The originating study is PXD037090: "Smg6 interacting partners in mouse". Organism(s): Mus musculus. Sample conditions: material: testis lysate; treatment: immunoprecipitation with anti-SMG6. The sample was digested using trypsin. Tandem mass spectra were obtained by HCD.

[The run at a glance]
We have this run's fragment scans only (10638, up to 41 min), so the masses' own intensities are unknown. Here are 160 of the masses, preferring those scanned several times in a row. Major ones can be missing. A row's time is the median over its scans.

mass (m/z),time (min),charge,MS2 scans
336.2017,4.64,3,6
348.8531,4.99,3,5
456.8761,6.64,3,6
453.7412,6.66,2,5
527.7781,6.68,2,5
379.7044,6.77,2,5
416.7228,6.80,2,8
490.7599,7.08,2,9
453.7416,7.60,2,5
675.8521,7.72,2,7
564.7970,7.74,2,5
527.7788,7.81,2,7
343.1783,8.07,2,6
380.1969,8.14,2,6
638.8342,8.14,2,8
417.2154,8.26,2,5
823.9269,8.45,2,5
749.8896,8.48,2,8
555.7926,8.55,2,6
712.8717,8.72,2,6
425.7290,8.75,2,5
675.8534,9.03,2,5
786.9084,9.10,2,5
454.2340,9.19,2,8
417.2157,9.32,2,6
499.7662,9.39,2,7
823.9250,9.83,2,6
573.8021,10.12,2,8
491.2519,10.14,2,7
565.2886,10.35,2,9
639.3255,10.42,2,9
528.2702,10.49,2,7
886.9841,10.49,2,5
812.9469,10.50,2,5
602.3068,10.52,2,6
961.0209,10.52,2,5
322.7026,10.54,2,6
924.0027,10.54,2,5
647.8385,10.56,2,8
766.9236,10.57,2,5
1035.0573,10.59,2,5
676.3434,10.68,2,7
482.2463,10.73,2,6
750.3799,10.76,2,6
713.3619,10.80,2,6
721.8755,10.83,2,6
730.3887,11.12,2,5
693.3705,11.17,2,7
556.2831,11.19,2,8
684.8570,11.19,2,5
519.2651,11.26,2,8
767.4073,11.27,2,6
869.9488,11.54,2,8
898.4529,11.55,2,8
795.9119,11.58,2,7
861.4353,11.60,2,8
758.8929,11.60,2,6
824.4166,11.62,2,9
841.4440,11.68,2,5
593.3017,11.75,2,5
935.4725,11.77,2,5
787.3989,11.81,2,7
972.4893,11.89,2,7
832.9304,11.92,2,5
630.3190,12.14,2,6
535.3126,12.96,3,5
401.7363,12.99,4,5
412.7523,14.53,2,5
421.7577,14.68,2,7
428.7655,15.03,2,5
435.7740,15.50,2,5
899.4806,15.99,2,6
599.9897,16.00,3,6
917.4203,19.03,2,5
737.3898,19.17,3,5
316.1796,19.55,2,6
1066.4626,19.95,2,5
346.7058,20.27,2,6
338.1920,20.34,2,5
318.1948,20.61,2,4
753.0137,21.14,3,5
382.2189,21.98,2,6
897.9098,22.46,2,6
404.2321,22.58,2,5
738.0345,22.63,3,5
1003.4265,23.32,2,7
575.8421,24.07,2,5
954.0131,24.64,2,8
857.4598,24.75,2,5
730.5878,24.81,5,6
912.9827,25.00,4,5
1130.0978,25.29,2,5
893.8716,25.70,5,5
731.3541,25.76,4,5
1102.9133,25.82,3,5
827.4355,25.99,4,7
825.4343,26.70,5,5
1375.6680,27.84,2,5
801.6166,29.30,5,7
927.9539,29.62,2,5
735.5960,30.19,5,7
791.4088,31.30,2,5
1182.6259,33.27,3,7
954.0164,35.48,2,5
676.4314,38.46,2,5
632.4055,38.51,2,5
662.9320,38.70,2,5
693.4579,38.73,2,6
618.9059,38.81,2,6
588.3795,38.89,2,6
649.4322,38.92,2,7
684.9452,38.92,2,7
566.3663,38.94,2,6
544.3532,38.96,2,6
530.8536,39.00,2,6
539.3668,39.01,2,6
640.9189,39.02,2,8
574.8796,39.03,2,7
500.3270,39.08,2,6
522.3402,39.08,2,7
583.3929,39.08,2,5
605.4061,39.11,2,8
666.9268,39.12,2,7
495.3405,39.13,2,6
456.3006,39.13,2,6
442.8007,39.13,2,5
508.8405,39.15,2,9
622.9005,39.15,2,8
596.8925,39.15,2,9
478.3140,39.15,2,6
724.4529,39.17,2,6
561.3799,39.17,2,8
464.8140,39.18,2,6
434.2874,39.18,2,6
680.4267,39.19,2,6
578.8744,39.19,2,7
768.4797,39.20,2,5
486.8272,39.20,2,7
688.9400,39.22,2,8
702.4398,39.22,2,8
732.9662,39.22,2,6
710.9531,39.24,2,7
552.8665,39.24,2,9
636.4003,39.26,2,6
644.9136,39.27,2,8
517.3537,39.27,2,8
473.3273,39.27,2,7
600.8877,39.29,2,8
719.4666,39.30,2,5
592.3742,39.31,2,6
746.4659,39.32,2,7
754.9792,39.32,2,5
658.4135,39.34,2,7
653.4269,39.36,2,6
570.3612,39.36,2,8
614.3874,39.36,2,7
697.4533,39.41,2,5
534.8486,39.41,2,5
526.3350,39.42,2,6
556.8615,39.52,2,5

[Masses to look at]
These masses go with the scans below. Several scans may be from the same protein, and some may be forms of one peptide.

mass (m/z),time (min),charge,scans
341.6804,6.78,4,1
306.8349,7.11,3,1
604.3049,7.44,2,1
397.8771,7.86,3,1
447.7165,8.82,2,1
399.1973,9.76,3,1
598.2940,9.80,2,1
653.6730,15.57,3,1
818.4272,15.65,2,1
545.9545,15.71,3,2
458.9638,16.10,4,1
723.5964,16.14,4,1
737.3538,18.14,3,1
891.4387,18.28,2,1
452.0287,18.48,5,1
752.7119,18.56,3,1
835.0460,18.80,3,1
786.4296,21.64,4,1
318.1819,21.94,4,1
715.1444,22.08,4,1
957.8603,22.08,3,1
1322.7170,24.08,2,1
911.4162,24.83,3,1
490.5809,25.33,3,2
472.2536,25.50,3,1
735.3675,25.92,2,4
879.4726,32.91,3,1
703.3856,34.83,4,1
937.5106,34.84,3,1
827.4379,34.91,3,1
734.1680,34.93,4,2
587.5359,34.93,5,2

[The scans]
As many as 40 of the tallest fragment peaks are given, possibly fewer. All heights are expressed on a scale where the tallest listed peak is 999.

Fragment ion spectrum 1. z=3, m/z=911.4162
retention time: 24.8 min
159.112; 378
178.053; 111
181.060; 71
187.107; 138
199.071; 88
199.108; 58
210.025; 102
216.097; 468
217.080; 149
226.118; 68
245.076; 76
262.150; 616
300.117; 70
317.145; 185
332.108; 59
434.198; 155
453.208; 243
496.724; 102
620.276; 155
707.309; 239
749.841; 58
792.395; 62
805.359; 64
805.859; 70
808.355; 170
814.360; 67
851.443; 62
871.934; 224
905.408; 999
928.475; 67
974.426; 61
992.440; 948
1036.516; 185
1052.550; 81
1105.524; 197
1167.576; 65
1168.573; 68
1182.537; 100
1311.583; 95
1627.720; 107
Interpretation: SQTPQLHFLDTDDEISPTSWGDSR - 99%
Peak annotations:
mz,ion
262.150,y2+
434.198,y4+
620.276,y5+
707.309,y6+
808.355,y7+
905.408,y8+
453.208,y8++
992.440,y9+
496.724,y9++
1105.524,y10+
216.097,b2+
317.145,b3+
792.395,b7+
1052.550,b9+
1167.576,b10+
749.841,b13++
1627.720,b14+
814.360,b14++
974.426,y9-H2O+
199.071,b2-NH3+
300.117,b3-NH3+
805.359,b14-H2O++
199.108,internal-TP
217.080,internal-DT
226.118,internal-PQ
245.076,internal-DE
332.108,internal-DTD
805.859,b14-H2O++ 13C
1168.573,b10+ 13C

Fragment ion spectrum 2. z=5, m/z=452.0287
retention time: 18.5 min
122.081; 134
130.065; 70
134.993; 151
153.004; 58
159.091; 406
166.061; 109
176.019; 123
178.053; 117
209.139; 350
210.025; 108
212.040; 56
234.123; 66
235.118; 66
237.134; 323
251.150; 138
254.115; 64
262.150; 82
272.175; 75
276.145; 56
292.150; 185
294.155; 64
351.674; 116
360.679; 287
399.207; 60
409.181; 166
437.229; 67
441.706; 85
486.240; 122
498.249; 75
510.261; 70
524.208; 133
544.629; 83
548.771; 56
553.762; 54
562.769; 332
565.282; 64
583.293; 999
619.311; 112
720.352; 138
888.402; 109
Interpretation: HVGDDTTRLEIWIHPSHSR - 99%
Peak annotations:
mz,ion
262.150,y2+
399.207,y3+
486.240,y4+
583.293,y5+
292.150,y5++
720.352,y6+
360.679,y6++
510.261,y8++
544.629,y13+++
237.134,b2+
294.155,b3+
409.181,b4+
524.208,b5+
441.706,b8++
498.249,b9++
562.769,b10++
619.311,b11++
565.282,y5-H2O+
351.674,y6-H2O++
276.145,b3-H2O+
553.762,b10-H2O++
209.139,a2+
235.118,internal-HP
251.150,internal-IH
437.229,internal-WIH
159.091,immonium W

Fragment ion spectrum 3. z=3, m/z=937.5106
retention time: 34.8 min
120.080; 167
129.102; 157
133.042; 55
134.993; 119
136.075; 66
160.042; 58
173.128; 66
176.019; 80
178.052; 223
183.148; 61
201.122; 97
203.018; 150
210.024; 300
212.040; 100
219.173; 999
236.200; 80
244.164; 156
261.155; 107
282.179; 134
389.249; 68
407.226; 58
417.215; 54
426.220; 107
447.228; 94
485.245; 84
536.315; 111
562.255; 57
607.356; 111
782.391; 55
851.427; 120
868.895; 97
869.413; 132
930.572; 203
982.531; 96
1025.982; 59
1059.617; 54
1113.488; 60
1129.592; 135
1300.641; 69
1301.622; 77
Interpretation: VTVLKYFLEALC[+57.0215]GQEEPLLAFKGGK - 90%
Peak annotations:
mz,ion
261.155,y3+
389.249,y4+
536.315,y5+
607.356,y6+
930.572,y9+
1059.617,y10+
201.122,b2+
129.102,y1-H2O+
282.179,b3-H2O+
1129.592,b20-NH3++
173.128,a2+
120.080,immonium F
133.042,immonium C(cam)
136.075,immonium Y

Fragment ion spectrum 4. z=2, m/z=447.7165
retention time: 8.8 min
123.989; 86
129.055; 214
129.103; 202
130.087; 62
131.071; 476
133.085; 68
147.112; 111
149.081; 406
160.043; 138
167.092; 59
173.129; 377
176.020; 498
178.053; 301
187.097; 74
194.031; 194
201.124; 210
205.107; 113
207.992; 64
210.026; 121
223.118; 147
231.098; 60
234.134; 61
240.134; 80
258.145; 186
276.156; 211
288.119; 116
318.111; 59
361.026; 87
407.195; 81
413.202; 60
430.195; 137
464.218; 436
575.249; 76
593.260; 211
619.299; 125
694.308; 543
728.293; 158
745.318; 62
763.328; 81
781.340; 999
Interpretation: ISTEGMEK - 99%
Peak annotations:
mz,ion
147.112,y1+
276.156,y2+
407.195,y3+
464.218,y4+
593.260,y5+
694.308,y6+
781.340,y7+
201.124,b2+
129.103,y1-H2O+
130.087,y1-NH3+
258.145,y2-H2O+
575.249,y5-H2O+
763.328,y7-H2O+
413.202,b4-H2O+
173.129,a2+
231.098,internal-TE
288.119,internal-TEG
318.111,internal-EGM

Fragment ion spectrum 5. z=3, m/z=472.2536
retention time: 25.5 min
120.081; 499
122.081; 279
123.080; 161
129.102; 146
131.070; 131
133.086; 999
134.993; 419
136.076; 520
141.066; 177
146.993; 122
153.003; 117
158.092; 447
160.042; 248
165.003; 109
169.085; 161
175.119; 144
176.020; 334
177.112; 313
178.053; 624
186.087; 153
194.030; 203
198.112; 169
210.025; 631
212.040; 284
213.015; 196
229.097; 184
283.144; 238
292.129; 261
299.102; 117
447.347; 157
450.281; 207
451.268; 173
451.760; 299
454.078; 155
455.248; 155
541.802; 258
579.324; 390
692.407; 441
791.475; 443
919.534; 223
Interpretation: NAFYQVIEKFR - 99%
Peak annotations:
mz,ion
175.119,y1+
450.281,y3+
579.324,y4+
692.407,y5+
791.475,y6+
919.534,y7+
541.802,y8++
186.087,b2+
451.268,y7-H2O++
451.760,y7-NH3++
158.092,a2+
120.081,immonium F
136.076,immonium Y

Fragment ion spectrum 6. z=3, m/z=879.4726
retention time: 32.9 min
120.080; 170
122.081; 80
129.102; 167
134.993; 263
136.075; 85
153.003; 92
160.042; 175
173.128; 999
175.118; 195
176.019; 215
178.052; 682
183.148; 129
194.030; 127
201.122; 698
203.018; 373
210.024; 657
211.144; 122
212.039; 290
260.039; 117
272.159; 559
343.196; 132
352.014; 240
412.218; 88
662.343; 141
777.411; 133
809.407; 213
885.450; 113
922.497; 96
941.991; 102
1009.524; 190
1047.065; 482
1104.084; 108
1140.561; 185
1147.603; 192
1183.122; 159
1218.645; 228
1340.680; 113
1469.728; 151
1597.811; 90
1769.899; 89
Interpretation: SLAASNPILTAKESLMSLFEETKR - 99%
Peak annotations:
mz,ion
175.118,y1+
662.343,y5+
809.407,y6+
922.497,y7+
1009.524,y8+
1140.561,y9+
1340.680,y11+
1469.728,y12+
1597.811,y13+
1769.899,y15+
885.450,y15++
941.991,y16++
1047.065,y18++
1104.084,y19++
1147.603,y20++
1183.122,y21++
1218.645,y22++
201.122,b2+
272.159,b3+
343.196,b4+
412.218,b5-H2O+
173.128,a2+
183.148,internal-PI-CO
211.144,internal-PI
120.080,immonium F

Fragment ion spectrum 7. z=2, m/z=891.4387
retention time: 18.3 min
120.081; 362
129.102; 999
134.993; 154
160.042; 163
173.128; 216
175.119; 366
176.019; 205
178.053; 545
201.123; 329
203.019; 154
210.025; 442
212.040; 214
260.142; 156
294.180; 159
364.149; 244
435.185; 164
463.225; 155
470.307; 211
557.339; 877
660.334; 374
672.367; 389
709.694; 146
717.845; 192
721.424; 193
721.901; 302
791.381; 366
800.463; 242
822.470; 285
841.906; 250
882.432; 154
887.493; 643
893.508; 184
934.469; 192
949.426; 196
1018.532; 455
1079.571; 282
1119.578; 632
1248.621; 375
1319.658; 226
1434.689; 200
Interpretation: VTFDAETMSKDSPVVR - 99%
Peak annotations:
mz,ion
175.119,y1+
470.307,y4+
557.339,y5+
672.367,y6+
800.463,y7+
887.493,y8+
1018.532,y9+
1119.578,y10+
1248.621,y11+
1319.658,y12+
660.334,y12++
1434.689,y13+
717.845,y13++
791.381,y14++
841.906,y15++
201.123,b2+
173.128,a2+
882.432,precursor-H2O++
364.149,internal-TFD
435.185,internal-TFDA
120.081,immonium F

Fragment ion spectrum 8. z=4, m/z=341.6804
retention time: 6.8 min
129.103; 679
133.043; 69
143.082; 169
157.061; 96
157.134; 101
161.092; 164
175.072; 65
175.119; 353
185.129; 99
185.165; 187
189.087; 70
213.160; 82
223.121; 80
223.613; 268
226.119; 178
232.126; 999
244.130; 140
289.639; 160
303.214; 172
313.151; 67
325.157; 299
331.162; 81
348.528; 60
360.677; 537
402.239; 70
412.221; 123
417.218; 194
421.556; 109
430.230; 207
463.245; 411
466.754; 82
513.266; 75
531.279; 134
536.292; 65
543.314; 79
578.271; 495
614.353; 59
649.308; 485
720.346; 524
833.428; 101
Interpretation: TSDKVIAADC[+57.0215]KR - 99%
Peak annotations:
mz,ion
175.119,y1+
303.214,y2+
463.245,y3+
232.126,y3++
578.271,y4+
289.639,y4++
649.308,y5+
325.157,y5++
720.346,y6+
360.677,y6++
833.428,y7+
417.218,y7++
466.754,y8++
421.556,y11+++
189.087,b2+
531.279,b5+
223.613,y3-NH3++
513.266,b5-H2O+
161.092,a2+
143.082,internal-AA
157.134,internal-IA-CO
185.129,internal-IA
185.165,internal-VI-CO
213.160,internal-VI
244.130,internal-DK
313.151,internal-SDK-H2O
331.162,internal-SDK
430.230,internal-SDKV
133.043,immonium C(cam)

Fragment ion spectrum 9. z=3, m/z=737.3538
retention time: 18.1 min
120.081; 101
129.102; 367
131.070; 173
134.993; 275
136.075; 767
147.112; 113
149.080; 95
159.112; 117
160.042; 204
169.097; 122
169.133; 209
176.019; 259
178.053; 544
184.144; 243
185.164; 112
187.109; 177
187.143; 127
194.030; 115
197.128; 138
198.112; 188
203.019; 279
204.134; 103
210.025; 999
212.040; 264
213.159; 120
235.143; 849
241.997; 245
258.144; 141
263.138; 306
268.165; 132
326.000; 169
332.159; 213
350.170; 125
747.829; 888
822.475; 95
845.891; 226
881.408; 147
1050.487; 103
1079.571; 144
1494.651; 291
Interpretation: YVSVAPVPDTMGKEMGSQEGK - 90%
Peak annotations:
mz,ion
147.112,y1+
204.134,y2+
1050.487,y10+
1494.651,y14+
747.829,y14++
845.891,y16++
881.408,y17++
263.138,b2+
350.170,b3+
129.102,y1-H2O+
187.109,y2-NH3+
332.159,b3-H2O+
235.143,a2+
169.097,internal-AP
169.133,internal-PV-CO
197.128,internal-PV
258.144,internal-KE
268.165,internal-VAP
136.075,immonium Y

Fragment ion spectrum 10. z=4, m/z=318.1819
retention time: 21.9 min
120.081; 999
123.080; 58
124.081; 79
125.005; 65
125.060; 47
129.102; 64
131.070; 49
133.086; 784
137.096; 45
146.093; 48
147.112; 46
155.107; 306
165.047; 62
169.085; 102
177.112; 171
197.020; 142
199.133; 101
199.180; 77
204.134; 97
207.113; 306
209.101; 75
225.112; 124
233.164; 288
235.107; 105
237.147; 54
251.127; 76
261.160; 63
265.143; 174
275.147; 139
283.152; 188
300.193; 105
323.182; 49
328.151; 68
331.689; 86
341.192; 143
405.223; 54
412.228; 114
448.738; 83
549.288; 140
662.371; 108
Interpretation: FILSFLHAHGK - 99%
Peak annotations:
mz,ion
147.112,y1+
204.134,y2+
341.192,y3+
412.228,y4+
549.288,y5+
275.147,y5++
662.371,y6+
331.689,y6++
405.223,y7++
448.738,y8++
261.160,b2+
129.102,y1-H2O+
323.182,y3-H2O+
233.164,a2+
207.113,internal-SF-CO
209.101,internal-HA
235.107,internal-SF
120.081,immonium F

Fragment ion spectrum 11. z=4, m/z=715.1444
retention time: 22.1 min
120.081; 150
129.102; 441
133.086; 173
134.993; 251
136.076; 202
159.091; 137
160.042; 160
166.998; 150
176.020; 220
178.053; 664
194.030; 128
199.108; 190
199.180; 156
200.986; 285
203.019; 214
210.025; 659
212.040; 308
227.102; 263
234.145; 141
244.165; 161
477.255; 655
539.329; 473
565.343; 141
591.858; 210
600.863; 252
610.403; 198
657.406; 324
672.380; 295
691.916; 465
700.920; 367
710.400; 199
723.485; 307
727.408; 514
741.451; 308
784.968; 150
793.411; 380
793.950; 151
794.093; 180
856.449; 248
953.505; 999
Interpretation: GRGILILPAHTALSVSSSGSPESTPLGPR - 90%
Peak annotations:
mz,ion
539.329,y5+
727.408,y7+
856.449,y8+
953.505,y9+
477.255,y9++
610.403,b6+
723.485,b7+
565.343,b11++
600.863,b12++
657.406,b13++
700.920,b14++
591.858,b12-H2O++
691.916,b14-H2O++
741.451,b15-H2O++
784.968,b16-H2O++
199.108,internal-TP
227.102,internal-PE

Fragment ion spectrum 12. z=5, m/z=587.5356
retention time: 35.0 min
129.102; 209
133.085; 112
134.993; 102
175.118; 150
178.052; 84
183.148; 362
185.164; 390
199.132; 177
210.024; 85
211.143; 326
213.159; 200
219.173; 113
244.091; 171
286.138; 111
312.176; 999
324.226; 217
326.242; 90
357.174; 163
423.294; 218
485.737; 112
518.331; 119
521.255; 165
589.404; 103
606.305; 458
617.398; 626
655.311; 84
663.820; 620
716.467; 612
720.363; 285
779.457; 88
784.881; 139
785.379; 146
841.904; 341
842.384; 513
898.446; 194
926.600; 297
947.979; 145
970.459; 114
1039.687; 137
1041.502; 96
Interpretation: KYILVVPLIVINELDGLAKGQETDHR - 99%
Peak annotations:
mz,ion
175.118,y1+
312.176,y2+
970.459,y8+
485.737,y8++
1041.502,y9+
521.255,y9++
606.305,y11++
663.820,y12++
720.363,y13++
784.881,y14++
841.904,y15++
898.446,y16++
947.979,y17++
518.331,b4+
617.398,b5+
716.467,b6+
926.600,b8+
1039.687,b9+
655.311,y12-NH3++
589.404,a5+
183.148,internal-PL-CO
185.164,internal-LV-CO
211.143,internal-PL
213.159,internal-LV
244.091,internal-NE
286.138,internal-LDG
324.226,internal-PLI
326.242,internal-ILV
357.174,internal-INE
423.294,internal-VPLI
785.379,y14++ 13C

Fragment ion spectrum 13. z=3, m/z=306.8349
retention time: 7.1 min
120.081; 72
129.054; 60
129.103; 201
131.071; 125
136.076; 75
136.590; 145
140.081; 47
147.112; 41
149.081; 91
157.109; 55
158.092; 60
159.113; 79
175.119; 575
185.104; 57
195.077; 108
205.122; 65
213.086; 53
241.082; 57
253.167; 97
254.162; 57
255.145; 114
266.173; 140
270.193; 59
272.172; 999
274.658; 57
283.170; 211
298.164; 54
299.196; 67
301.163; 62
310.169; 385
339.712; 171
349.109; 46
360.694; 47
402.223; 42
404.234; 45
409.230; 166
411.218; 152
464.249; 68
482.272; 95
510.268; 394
Interpretation: [-17.0265]-QELRHPR - 99%
Peak annotations:
mz,ion
175.119,y1+
272.172,y2+
136.590,y2++
409.230,y3+
205.122,y3++
283.170,y4++
339.712,y5++
404.234,y6++
241.082,b2+
510.268,b4+
157.109,y1-H2O+
158.092,y1-NH3+
254.162,y2-H2O+
255.145,y2-NH3+
274.658,y4-NH3++
213.086,a2+
482.272,a4+
301.163,precursor-NH3+++
270.193,internal-LR

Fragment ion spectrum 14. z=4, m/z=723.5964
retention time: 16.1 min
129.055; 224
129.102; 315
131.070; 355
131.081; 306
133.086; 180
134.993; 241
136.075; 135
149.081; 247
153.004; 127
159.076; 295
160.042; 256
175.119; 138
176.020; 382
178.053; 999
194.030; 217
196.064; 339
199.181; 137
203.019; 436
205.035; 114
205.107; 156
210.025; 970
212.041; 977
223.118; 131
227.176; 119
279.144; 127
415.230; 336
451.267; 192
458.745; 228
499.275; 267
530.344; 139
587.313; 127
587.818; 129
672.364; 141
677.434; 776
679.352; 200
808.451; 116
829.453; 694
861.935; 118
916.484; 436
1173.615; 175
Interpretation: SAQGTESGKDSEQENGLGSLSPSDLNKR - 90%
Peak annotations:
mz,ion
175.119,y1+
530.344,y4+
829.453,y7+
415.230,y7++
916.484,y8+
458.745,y8++
1173.615,y11+
587.313,y11++
672.364,y13++
159.076,b2+
131.081,a2+
587.818,y11++ 13C

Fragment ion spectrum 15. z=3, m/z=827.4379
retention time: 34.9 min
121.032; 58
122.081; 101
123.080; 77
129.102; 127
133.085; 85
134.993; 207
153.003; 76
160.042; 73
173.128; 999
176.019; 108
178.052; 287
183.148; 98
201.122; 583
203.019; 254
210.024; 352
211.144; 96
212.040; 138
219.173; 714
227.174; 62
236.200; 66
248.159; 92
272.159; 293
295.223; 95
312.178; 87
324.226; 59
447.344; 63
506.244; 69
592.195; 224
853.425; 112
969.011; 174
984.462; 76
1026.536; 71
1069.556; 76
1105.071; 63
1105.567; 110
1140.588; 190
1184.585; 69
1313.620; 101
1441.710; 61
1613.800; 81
Relative to scan 6, this peptide measures about 156.10 Da lighter. Shared peaks include scan 6's b2+ and b3+. Shifted by that mass: that scan's y5+ to 506.244 (y4+ here), y8+ to 853.425 (y7+ here), y9+ to 984.462 (y8+ here), y11+ to 1184.585 (y10+ here), y12+ to 1313.620 (y11+ here).
Interpretation: SLAASNPILTAKESLMSLFEETK - 99%
Peak annotations:
mz,ion
248.159,y2+
506.244,y4+
853.425,y7+
984.462,y8+
1184.585,y10+
1313.620,y11+
1441.710,y12+
1613.800,y14+
969.011,y17++
1069.556,y19++
1105.071,y20++
1140.588,y21++
201.122,b2+
272.159,b3+
129.102,y1-H2O+
173.128,a2+
183.148,internal-PI-CO
211.144,internal-PI
227.174,internal-IL
324.226,internal-PIL
1105.567,y20++ 13C

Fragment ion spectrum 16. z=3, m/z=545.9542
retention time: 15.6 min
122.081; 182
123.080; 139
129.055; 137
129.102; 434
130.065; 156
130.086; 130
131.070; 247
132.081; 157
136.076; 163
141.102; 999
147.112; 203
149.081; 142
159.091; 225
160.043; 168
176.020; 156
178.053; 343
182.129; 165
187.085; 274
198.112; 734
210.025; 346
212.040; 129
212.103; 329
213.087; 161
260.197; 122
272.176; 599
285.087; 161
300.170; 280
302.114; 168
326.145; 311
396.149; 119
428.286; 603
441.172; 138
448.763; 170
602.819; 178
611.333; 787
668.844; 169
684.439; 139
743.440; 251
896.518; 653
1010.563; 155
Interpretation: LWDPNNPDQKPALK - 99%
Peak annotations:
mz,ion
147.112,y1+
260.197,y2+
428.286,y4+
684.439,y6+
896.518,y8+
448.763,y8++
1010.563,y9+
611.333,y11++
668.844,y12++
300.170,b2+
129.102,y1-H2O+
130.086,y1-NH3+
602.819,y11-NH3++
272.176,a2+
326.145,internal-PNN
441.172,internal-DPNN
159.091,immonium W

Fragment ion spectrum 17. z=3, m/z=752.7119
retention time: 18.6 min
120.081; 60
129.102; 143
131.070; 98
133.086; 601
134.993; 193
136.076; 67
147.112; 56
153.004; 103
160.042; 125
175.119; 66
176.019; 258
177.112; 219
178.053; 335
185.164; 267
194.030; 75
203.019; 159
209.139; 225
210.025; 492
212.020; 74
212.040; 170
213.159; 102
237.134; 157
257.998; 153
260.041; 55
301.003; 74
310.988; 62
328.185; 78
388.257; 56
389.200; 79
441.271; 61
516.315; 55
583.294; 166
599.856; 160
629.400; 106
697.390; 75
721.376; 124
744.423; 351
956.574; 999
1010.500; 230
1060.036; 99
Interpretation: HVGDDTTRLEIWIHPSHSR - 60% or something else - 40%
Peak annotations:
mz,ion
175.119,y1+
583.294,y5+
1010.500,y17++
1060.036,y18++
237.134,b2+
209.139,a2+

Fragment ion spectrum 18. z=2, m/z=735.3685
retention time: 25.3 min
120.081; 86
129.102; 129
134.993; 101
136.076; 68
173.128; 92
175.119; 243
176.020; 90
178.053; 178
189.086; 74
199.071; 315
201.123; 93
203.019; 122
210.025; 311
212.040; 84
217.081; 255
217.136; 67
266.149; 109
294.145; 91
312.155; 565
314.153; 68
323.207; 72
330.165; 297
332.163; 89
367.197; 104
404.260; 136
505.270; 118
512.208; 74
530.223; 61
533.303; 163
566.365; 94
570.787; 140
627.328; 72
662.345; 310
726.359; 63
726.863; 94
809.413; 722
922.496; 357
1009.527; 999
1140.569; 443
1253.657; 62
Compared with scan 6, the neutral mass is about 1166.67 Da lighter. Recurring here: that scan's y1+, y5+, y6+, y7+, y8+ and y9+.
Interpretation: ESLMSLFEETKR - 99%
Peak annotations:
mz,ion
175.119,y1+
404.260,y3+
533.303,y4+
662.345,y5+
809.413,y6+
922.496,y7+
1009.527,y8+
505.270,y8++
1140.569,y9+
570.787,y9++
1253.657,y10+
627.328,y10++
217.081,b2+
330.165,b3+
199.071,b2-H2O+
312.155,b3-H2O+
530.223,b5-H2O+
189.086,a2+
726.359,precursor-H2O++
173.128,internal-SL-CO
201.123,internal-SL
314.153,internal-SLM-H2O
332.163,internal-SLM
120.081,immonium F
726.863,precursor-H2O++ 13C

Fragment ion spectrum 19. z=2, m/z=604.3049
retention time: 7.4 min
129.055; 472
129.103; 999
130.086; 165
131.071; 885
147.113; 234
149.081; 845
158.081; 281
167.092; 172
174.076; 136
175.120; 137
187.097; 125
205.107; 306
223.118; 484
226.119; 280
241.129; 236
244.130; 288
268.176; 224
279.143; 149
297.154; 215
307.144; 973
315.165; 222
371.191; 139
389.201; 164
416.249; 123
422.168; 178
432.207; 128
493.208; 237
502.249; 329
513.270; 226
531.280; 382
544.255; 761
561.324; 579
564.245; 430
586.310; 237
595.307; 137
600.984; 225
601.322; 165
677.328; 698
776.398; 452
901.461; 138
Against scan 8, this peptide measures about 156.10 Da lighter. The peaks in common include that scan's b5+. Shifted by that mass: scan 8's y2+ to 147.113 (y1+ here), y3+ to 307.144 (y2+ here), y4+ to 422.168 (y3+ here), y5+ to 493.208 (y4+ here), y6+ to 564.245 (y5+ here).
Interpretation: TSDKVIAADC[+57.0215]K - 99%
Peak annotations:
mz,ion
147.113,y1+
307.144,y2+
422.168,y3+
493.208,y4+
564.245,y5+
677.328,y6+
776.398,y7+
432.207,b4+
531.280,b5+
901.461,b9+
129.103,y1-H2O+
130.086,y1-NH3+
513.270,b5-H2O+
371.191,internal-IAAD

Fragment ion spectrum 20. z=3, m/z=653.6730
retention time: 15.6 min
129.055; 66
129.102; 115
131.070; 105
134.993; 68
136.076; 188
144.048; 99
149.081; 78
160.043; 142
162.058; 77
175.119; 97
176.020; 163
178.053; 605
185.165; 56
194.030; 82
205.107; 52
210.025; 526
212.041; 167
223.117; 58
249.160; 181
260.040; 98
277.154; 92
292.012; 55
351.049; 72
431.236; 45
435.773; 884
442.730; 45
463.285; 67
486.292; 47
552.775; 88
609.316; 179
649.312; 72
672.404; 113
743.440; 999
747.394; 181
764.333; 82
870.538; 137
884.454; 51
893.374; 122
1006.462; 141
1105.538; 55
Interpretation: RQEKIQAVLEDQSQMR - 90%
Peak annotations:
mz,ion
175.119,y1+
649.312,y5+
764.333,y6+
893.374,y7+
1006.462,y8+
1105.538,y9+
884.454,b15-NH3++

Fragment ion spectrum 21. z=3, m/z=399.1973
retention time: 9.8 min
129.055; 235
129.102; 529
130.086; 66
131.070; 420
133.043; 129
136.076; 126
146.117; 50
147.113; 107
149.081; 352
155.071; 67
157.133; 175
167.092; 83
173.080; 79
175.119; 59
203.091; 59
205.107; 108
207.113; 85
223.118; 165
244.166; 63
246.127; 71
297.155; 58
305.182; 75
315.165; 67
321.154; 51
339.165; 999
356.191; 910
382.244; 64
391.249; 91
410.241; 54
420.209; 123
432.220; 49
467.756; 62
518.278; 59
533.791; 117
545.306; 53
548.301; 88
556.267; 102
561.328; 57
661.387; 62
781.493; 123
Interpretation: C[+57.0215]TC[+57.0215]LLKDSAK - 90%
Peak annotations:
mz,ion
147.113,y1+
305.182,y3+
420.209,y4+
548.301,y5+
661.387,y6+
467.756,y8++
518.278,y9++
129.102,y1-H2O+
130.086,y1-NH3+
133.043,a1+

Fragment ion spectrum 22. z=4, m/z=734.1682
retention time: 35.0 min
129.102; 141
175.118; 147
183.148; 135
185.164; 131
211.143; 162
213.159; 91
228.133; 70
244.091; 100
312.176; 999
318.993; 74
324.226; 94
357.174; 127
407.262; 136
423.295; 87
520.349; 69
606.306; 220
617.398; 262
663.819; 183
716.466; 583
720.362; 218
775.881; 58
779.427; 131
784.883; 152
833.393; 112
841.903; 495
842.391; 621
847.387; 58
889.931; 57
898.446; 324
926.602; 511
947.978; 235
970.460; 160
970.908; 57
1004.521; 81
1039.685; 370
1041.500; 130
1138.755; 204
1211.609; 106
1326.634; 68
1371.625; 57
The same neutral mass as scan 12, in a different charge state and at about the same time. The peaks in common include scan 12's y9+, y11++, y12++, y13++, y14++, y15++, y16++ and y17++.
Interpretation: KYILVVPLIVINELDGLAKGQETDHR - 99%
Peak annotations:
mz,ion
175.118,y1+
312.176,y2+
970.460,y8+
1041.500,y9+
1211.609,y11+
606.306,y11++
1326.634,y12+
663.819,y12++
720.362,y13++
784.883,y14++
841.903,y15++
898.446,y16++
947.978,y17++
1004.521,y18++
617.398,b5+
716.466,b6+
407.262,b7++
926.602,b8+
1039.685,b9+
520.349,b9++
1138.755,b10+
775.881,y14-H2O++
833.393,y15-NH3++
889.931,y16-NH3++
183.148,internal-PL-CO
185.164,internal-LV-CO
211.143,internal-PL
213.159,internal-LV
228.133,internal-IN
244.091,internal-NE
324.226,internal-PLI
357.174,internal-INE
423.295,internal-VPLI

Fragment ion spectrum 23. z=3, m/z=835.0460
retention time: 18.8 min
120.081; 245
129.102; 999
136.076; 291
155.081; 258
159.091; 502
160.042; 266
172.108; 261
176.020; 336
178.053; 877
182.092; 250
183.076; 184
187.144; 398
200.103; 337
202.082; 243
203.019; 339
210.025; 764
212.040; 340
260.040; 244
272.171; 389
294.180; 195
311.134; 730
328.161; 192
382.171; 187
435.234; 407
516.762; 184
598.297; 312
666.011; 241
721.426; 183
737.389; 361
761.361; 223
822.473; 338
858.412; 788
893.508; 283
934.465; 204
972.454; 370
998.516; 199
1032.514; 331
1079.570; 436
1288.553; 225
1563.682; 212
Interpretation: QAQASYYKFQNSDNPYYYPR - 99%
Peak annotations:
mz,ion
272.171,y2+
435.234,y3+
598.297,y4+
761.361,y5+
858.412,y6+
972.454,y7+
1288.553,y10+
1563.682,y12+
200.103,b2+
328.161,b3+
182.092,b2-H2O+
183.076,b2-NH3+
311.134,b3-NH3+
382.171,b4-NH3+
172.108,a2+
120.081,immonium F
136.076,immonium Y

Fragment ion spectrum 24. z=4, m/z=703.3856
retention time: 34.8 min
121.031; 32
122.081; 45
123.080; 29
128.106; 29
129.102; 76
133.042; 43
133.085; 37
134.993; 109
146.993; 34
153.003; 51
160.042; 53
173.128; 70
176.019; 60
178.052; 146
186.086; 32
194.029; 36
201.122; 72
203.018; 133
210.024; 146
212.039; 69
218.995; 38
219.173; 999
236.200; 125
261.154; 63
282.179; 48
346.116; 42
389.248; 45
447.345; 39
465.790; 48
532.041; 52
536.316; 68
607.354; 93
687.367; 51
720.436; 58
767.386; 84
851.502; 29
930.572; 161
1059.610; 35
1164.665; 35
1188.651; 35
Same neutral mass as scan 3, in a different charge state and at about the same time. Shared peaks include that scan's b2+, y3+, y4+, y5+, y6+, y9+ and y10+.
Interpretation: VTVLKYFLEALC[+57.0215]GQEEPLLAFKGGK - 99%
Peak annotations:
mz,ion
261.154,y3+
389.248,y4+
536.316,y5+
607.354,y6+
720.436,y7+
930.572,y9+
465.790,y9++
1059.610,y10+
1188.651,y11+
687.367,y13++
767.386,y14++
201.122,b2+
851.502,b7+
1164.665,b10+
129.102,y1-H2O+
282.179,b3-H2O+
173.128,a2+
346.116,internal-C[+57.0215]GQ
133.042,immonium C(cam)

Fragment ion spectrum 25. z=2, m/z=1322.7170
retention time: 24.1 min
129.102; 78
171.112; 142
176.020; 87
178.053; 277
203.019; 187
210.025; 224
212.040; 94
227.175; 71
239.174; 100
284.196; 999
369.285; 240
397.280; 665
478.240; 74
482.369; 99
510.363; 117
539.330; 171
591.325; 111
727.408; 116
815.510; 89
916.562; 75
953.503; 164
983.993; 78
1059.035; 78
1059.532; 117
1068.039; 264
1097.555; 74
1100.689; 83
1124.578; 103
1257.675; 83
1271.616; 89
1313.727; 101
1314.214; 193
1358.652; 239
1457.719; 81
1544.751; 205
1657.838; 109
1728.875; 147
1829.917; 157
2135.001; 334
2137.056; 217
Against scan 11, this peptide measures about 213.13 Da lighter. Shared peaks include scan 11's y5+, y7+ and y9+. Shifted by that mass: scan 11's b6+ to 397.280 (b4+ here), b7+ to 510.363 (b5+ here).
Interpretation: GILILPAHTALSVSSSGSPESTPLGPR - 99%
Peak annotations:
mz,ion
539.330,y5+
727.408,y7+
953.503,y9+
1097.555,y11+
1271.616,y13+
1358.652,y14+
1457.719,y15+
1544.751,y16+
1657.838,y17+
1728.875,y18+
1829.917,y19+
983.993,y20++
1068.039,y22++
1124.578,y23++
171.112,b2+
284.196,b3+
397.280,b4+
510.363,b5+
815.510,b8+
916.562,b9+
1100.689,b11+
1059.035,y22-H2O++
1059.532,y22-NH3++
369.285,a4+
482.369,a5+
1314.214,precursor-NH3++
227.175,internal-IL
478.240,internal-PAHTA
591.325,internal-PAHTAL

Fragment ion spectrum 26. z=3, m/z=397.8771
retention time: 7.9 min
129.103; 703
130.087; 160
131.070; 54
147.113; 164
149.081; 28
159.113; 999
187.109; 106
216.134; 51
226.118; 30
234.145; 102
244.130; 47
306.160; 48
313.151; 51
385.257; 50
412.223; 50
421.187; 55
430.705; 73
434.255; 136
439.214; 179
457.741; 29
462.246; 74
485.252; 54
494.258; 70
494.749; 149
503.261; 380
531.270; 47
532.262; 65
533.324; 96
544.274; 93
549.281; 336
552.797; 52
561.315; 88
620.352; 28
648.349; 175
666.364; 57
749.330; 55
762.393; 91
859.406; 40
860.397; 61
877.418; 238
Interpretation: SVKDNVDRMK - 99%
Peak annotations:
mz,ion
147.113,y1+
434.255,y3+
549.281,y4+
648.349,y5+
762.393,y6+
877.418,y7+
439.214,y7++
503.261,y8++
552.797,y9++
187.109,b2+
544.274,b5+
457.741,b8++
129.103,y1-H2O+
130.087,y1-NH3+
531.270,y4-H2O+
859.406,y7-H2O+
860.397,y7-NH3+
430.705,y7-NH3++
494.258,y8-H2O++
494.749,y8-NH3++
412.223,b4-H2O+
159.113,a2+
216.134,internal-KD-CO
244.130,internal-KD

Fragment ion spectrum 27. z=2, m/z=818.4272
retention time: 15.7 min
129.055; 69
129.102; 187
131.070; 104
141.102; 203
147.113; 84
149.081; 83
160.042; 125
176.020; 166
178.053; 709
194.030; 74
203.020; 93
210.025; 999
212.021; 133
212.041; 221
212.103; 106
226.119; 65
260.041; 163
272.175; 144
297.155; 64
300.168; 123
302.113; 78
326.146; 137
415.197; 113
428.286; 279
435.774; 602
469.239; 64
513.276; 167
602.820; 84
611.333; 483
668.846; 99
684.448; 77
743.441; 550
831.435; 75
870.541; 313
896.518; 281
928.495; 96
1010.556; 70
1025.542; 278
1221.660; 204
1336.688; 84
The same neutral mass as scan 16, at another charge and at about the same time. The peaks in common include scan 16's b2+, y1+, y4+, y8+, y9+, y11++ and y12++.
Interpretation: LWDPNNPDQKPALK - 99%
Peak annotations:
mz,ion
147.113,y1+
428.286,y4+
896.518,y8+
1010.556,y9+
1221.660,y11+
611.333,y11++
1336.688,y12+
668.846,y12++
300.168,b2+
415.197,b3+
129.102,y1-H2O+
602.820,y11-NH3++
272.175,a2+
326.146,internal-PNN
469.239,internal-PDQK

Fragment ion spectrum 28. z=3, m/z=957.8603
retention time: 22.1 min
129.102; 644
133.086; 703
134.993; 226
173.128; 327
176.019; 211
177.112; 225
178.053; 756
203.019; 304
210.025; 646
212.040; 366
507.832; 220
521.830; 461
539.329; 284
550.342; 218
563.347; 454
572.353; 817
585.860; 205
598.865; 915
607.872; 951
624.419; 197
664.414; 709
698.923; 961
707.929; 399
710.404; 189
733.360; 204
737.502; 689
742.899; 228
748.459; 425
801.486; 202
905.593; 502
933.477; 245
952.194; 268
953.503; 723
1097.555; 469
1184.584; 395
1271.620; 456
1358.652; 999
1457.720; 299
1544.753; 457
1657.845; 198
Relative to scan 11, this peptide measures about 14.01 Da heavier. Shared peaks include scan 11's y5+ and y9+. Moved by the same mass, divided by the ion's charge: scan 11's b6+ to 624.419, b7+ to 737.502, b11++ to 572.353, b12++ to 607.872, b13++ to 664.414.
Interpretation: GR[+14.0157]GILILPAHTALSVSSSGSPESTPLGPR - 80% or something else - 20%
Peak annotations:
mz,ion
539.329,y5+
953.503,y9+
1097.555,y11+
1184.584,y12+
1271.620,y13+
1358.652,y14+
1457.720,y15+
1544.753,y16+
1657.845,y17+
624.419,b6+
737.502,b7+
905.593,b9+
521.830,b10++
572.353,b11++
607.872,b12++
664.414,b13++
707.929,b14++
563.347,b11-H2O++
598.865,b12-H2O++
698.923,b14-H2O++
748.459,b15-H2O++

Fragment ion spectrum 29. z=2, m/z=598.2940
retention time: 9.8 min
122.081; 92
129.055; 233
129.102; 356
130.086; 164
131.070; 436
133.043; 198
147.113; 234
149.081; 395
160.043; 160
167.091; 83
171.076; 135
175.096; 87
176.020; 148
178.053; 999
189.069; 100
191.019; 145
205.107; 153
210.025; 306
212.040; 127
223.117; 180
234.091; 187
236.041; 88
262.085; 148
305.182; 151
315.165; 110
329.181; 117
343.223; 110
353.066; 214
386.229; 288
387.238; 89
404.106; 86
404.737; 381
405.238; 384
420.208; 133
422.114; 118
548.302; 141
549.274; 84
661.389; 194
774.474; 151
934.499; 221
Same neutral mass as scan 21, at another charge and at about the same time. The peaks in common include scan 21's y1+, y3+, y4+, y5+ and y6+.
Interpretation: C[+57.0215]TC[+57.0215]LLKDSAK - 99%
Peak annotations:
mz,ion
147.113,y1+
305.182,y3+
420.208,y4+
548.302,y5+
661.389,y6+
774.474,y7+
934.499,y8+
262.085,b2+
422.114,b3+
129.102,y1-H2O+
130.086,y1-NH3+
404.106,b3-H2O+
133.043,a1+
234.091,a2+

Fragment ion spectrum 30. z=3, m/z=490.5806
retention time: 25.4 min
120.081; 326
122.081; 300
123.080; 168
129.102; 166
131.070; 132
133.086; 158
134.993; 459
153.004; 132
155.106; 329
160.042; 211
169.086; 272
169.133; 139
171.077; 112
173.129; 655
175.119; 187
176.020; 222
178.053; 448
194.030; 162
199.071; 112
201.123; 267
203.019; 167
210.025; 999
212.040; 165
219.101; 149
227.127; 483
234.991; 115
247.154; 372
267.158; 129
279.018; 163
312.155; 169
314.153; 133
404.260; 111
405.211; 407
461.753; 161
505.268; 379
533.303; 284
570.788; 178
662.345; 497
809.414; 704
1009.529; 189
Same neutral mass as scan 18, in a different charge state and at about the same time. Recurring here: scan 18's y1+, y3+, y4+, y5+, y6+, y8+, y8++ and y9++.
Interpretation: ESLMSLFEETKR - 99%
Peak annotations:
mz,ion
175.119,y1+
404.260,y3+
533.303,y4+
267.158,y4++
662.345,y5+
809.414,y6+
405.211,y6++
461.753,y7++
1009.529,y8+
505.268,y8++
570.788,y9++
199.071,b2-H2O+
312.155,b3-H2O+
120.081,immonium F

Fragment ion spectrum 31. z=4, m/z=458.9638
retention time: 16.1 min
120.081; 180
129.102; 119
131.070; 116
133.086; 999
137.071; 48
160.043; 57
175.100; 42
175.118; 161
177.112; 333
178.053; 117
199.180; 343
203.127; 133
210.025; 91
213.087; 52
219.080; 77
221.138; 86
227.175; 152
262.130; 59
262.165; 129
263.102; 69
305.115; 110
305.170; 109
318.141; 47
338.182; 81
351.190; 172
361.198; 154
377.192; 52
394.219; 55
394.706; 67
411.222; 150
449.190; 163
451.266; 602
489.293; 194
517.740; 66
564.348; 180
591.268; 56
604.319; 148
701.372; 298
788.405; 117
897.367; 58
Interpretation: KQHEEFDMSPDKWR - 99%
Peak annotations:
mz,ion
175.118,y1+
361.198,y2+
489.293,y3+
604.319,y4+
701.372,y5+
351.190,y5++
788.405,y6+
394.706,y6++
517.740,y8++
591.268,y9++
394.219,b3+
120.081,b2-H2O++
377.192,b3-NH3+
318.141,b5-NH3++
897.367,b7-NH3+
449.190,b7-NH3++

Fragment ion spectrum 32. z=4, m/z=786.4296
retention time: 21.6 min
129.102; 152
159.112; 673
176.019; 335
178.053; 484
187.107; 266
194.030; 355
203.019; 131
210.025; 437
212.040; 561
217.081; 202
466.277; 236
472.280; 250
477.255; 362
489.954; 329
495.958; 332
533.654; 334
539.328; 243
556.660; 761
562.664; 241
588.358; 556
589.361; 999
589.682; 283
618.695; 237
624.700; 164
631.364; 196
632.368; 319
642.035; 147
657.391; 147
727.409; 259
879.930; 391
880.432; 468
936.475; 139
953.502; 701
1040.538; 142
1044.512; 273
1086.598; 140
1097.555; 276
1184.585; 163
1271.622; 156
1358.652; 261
Interpretation: unassigned

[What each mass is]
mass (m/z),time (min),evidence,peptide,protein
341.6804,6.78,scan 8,TSDKVIAADC[+57.0215]KR,Smg6
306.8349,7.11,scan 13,[-17.0265]-QELRHPR,Smg6
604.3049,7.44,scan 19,TSDKVIAADC[+57.0215]K,Smg6
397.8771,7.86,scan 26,SVKDNVDRMK,Smg6
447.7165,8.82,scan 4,ISTEGMEK,Smg6
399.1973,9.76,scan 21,C[+57.0215]TC[+57.0215]LLKDSAK,Smg6
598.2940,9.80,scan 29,C[+57.0215]TC[+57.0215]LLKDSAK,Smg6
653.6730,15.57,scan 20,RQEKIQAVLEDQSQMR,Smg6
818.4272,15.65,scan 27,LWDPNNPDQKPALK,Smg6
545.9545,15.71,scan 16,LWDPNNPDQKPALK,Smg6
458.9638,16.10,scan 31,KQHEEFDMSPDKWR,Smg6
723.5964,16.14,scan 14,SAQGTESGKDSEQENGLGSLSPSDLNKR,Smg6
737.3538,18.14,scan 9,YVSVAPVPDTMGKEMGSQEGK,Smg6
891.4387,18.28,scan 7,VTFDAETMSKDSPVVR,Smg6
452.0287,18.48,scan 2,HVGDDTTRLEIWIHPSHSR,Smg6
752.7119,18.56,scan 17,HVGDDTTRLEIWIHPSHSR (uncertain),"Smg6, if the peptide is right"
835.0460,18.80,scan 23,QAQASYYKFQNSDNPYYYPR,Smg6
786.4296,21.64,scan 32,unknown,-
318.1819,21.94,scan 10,FILSFLHAHGK,Smg6
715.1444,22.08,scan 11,GRGILILPAHTALSVSSSGSPESTPLGPR,Smg6
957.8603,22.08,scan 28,GR[+14.0157]GILILPAHTALSVSSSGSPESTPLGPR (uncertain),"Smg6, if the peptide is right"
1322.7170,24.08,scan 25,GILILPAHTALSVSSSGSPESTPLGPR,Smg6
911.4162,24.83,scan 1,SQTPQLHFLDTDDEISPTSWGDSR,Smg6
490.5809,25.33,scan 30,ESLMSLFEETKR,Smg6
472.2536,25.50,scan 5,NAFYQVIEKFR,Smg6
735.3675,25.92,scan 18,ESLMSLFEETKR,Smg6
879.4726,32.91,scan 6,SLAASNPILTAKESLMSLFEETKR,Smg6
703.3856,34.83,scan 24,VTVLKYFLEALC[+57.0215]GQEEPLLAFKGGK,Smg6
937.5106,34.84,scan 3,VTVLKYFLEALC[+57.0215]GQEEPLLAFKGGK,Smg6
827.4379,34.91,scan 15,SLAASNPILTAKESLMSLFEETK,Smg6
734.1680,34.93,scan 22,KYILVVPLIVINELDGLAKGQETDHR,Smg6
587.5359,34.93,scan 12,KYILVVPLIVINELDGLAKGQETDHR,Smg6

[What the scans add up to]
- Scans 1, 2, 3, 4, 5, 6, 7, 8, 9, 10, 11, 12, 13, 14, 15, 16, 18, 19, 20, 21, 22, 23, 24, 25, 26, 27, 29, 30 and 31: 24 peptides of Telomerase-binding protein EST1A (Smg6, P61406). These scans cover residues 351-376, 391-397, 404-432, 454-511, 603-610, 645-655, 791-814, 822-835, 844-901, 985-994, 1115-1172, 1221-1236 and 1269-1294 of its 1418 residues. Scans 17 and 28 may belong here too.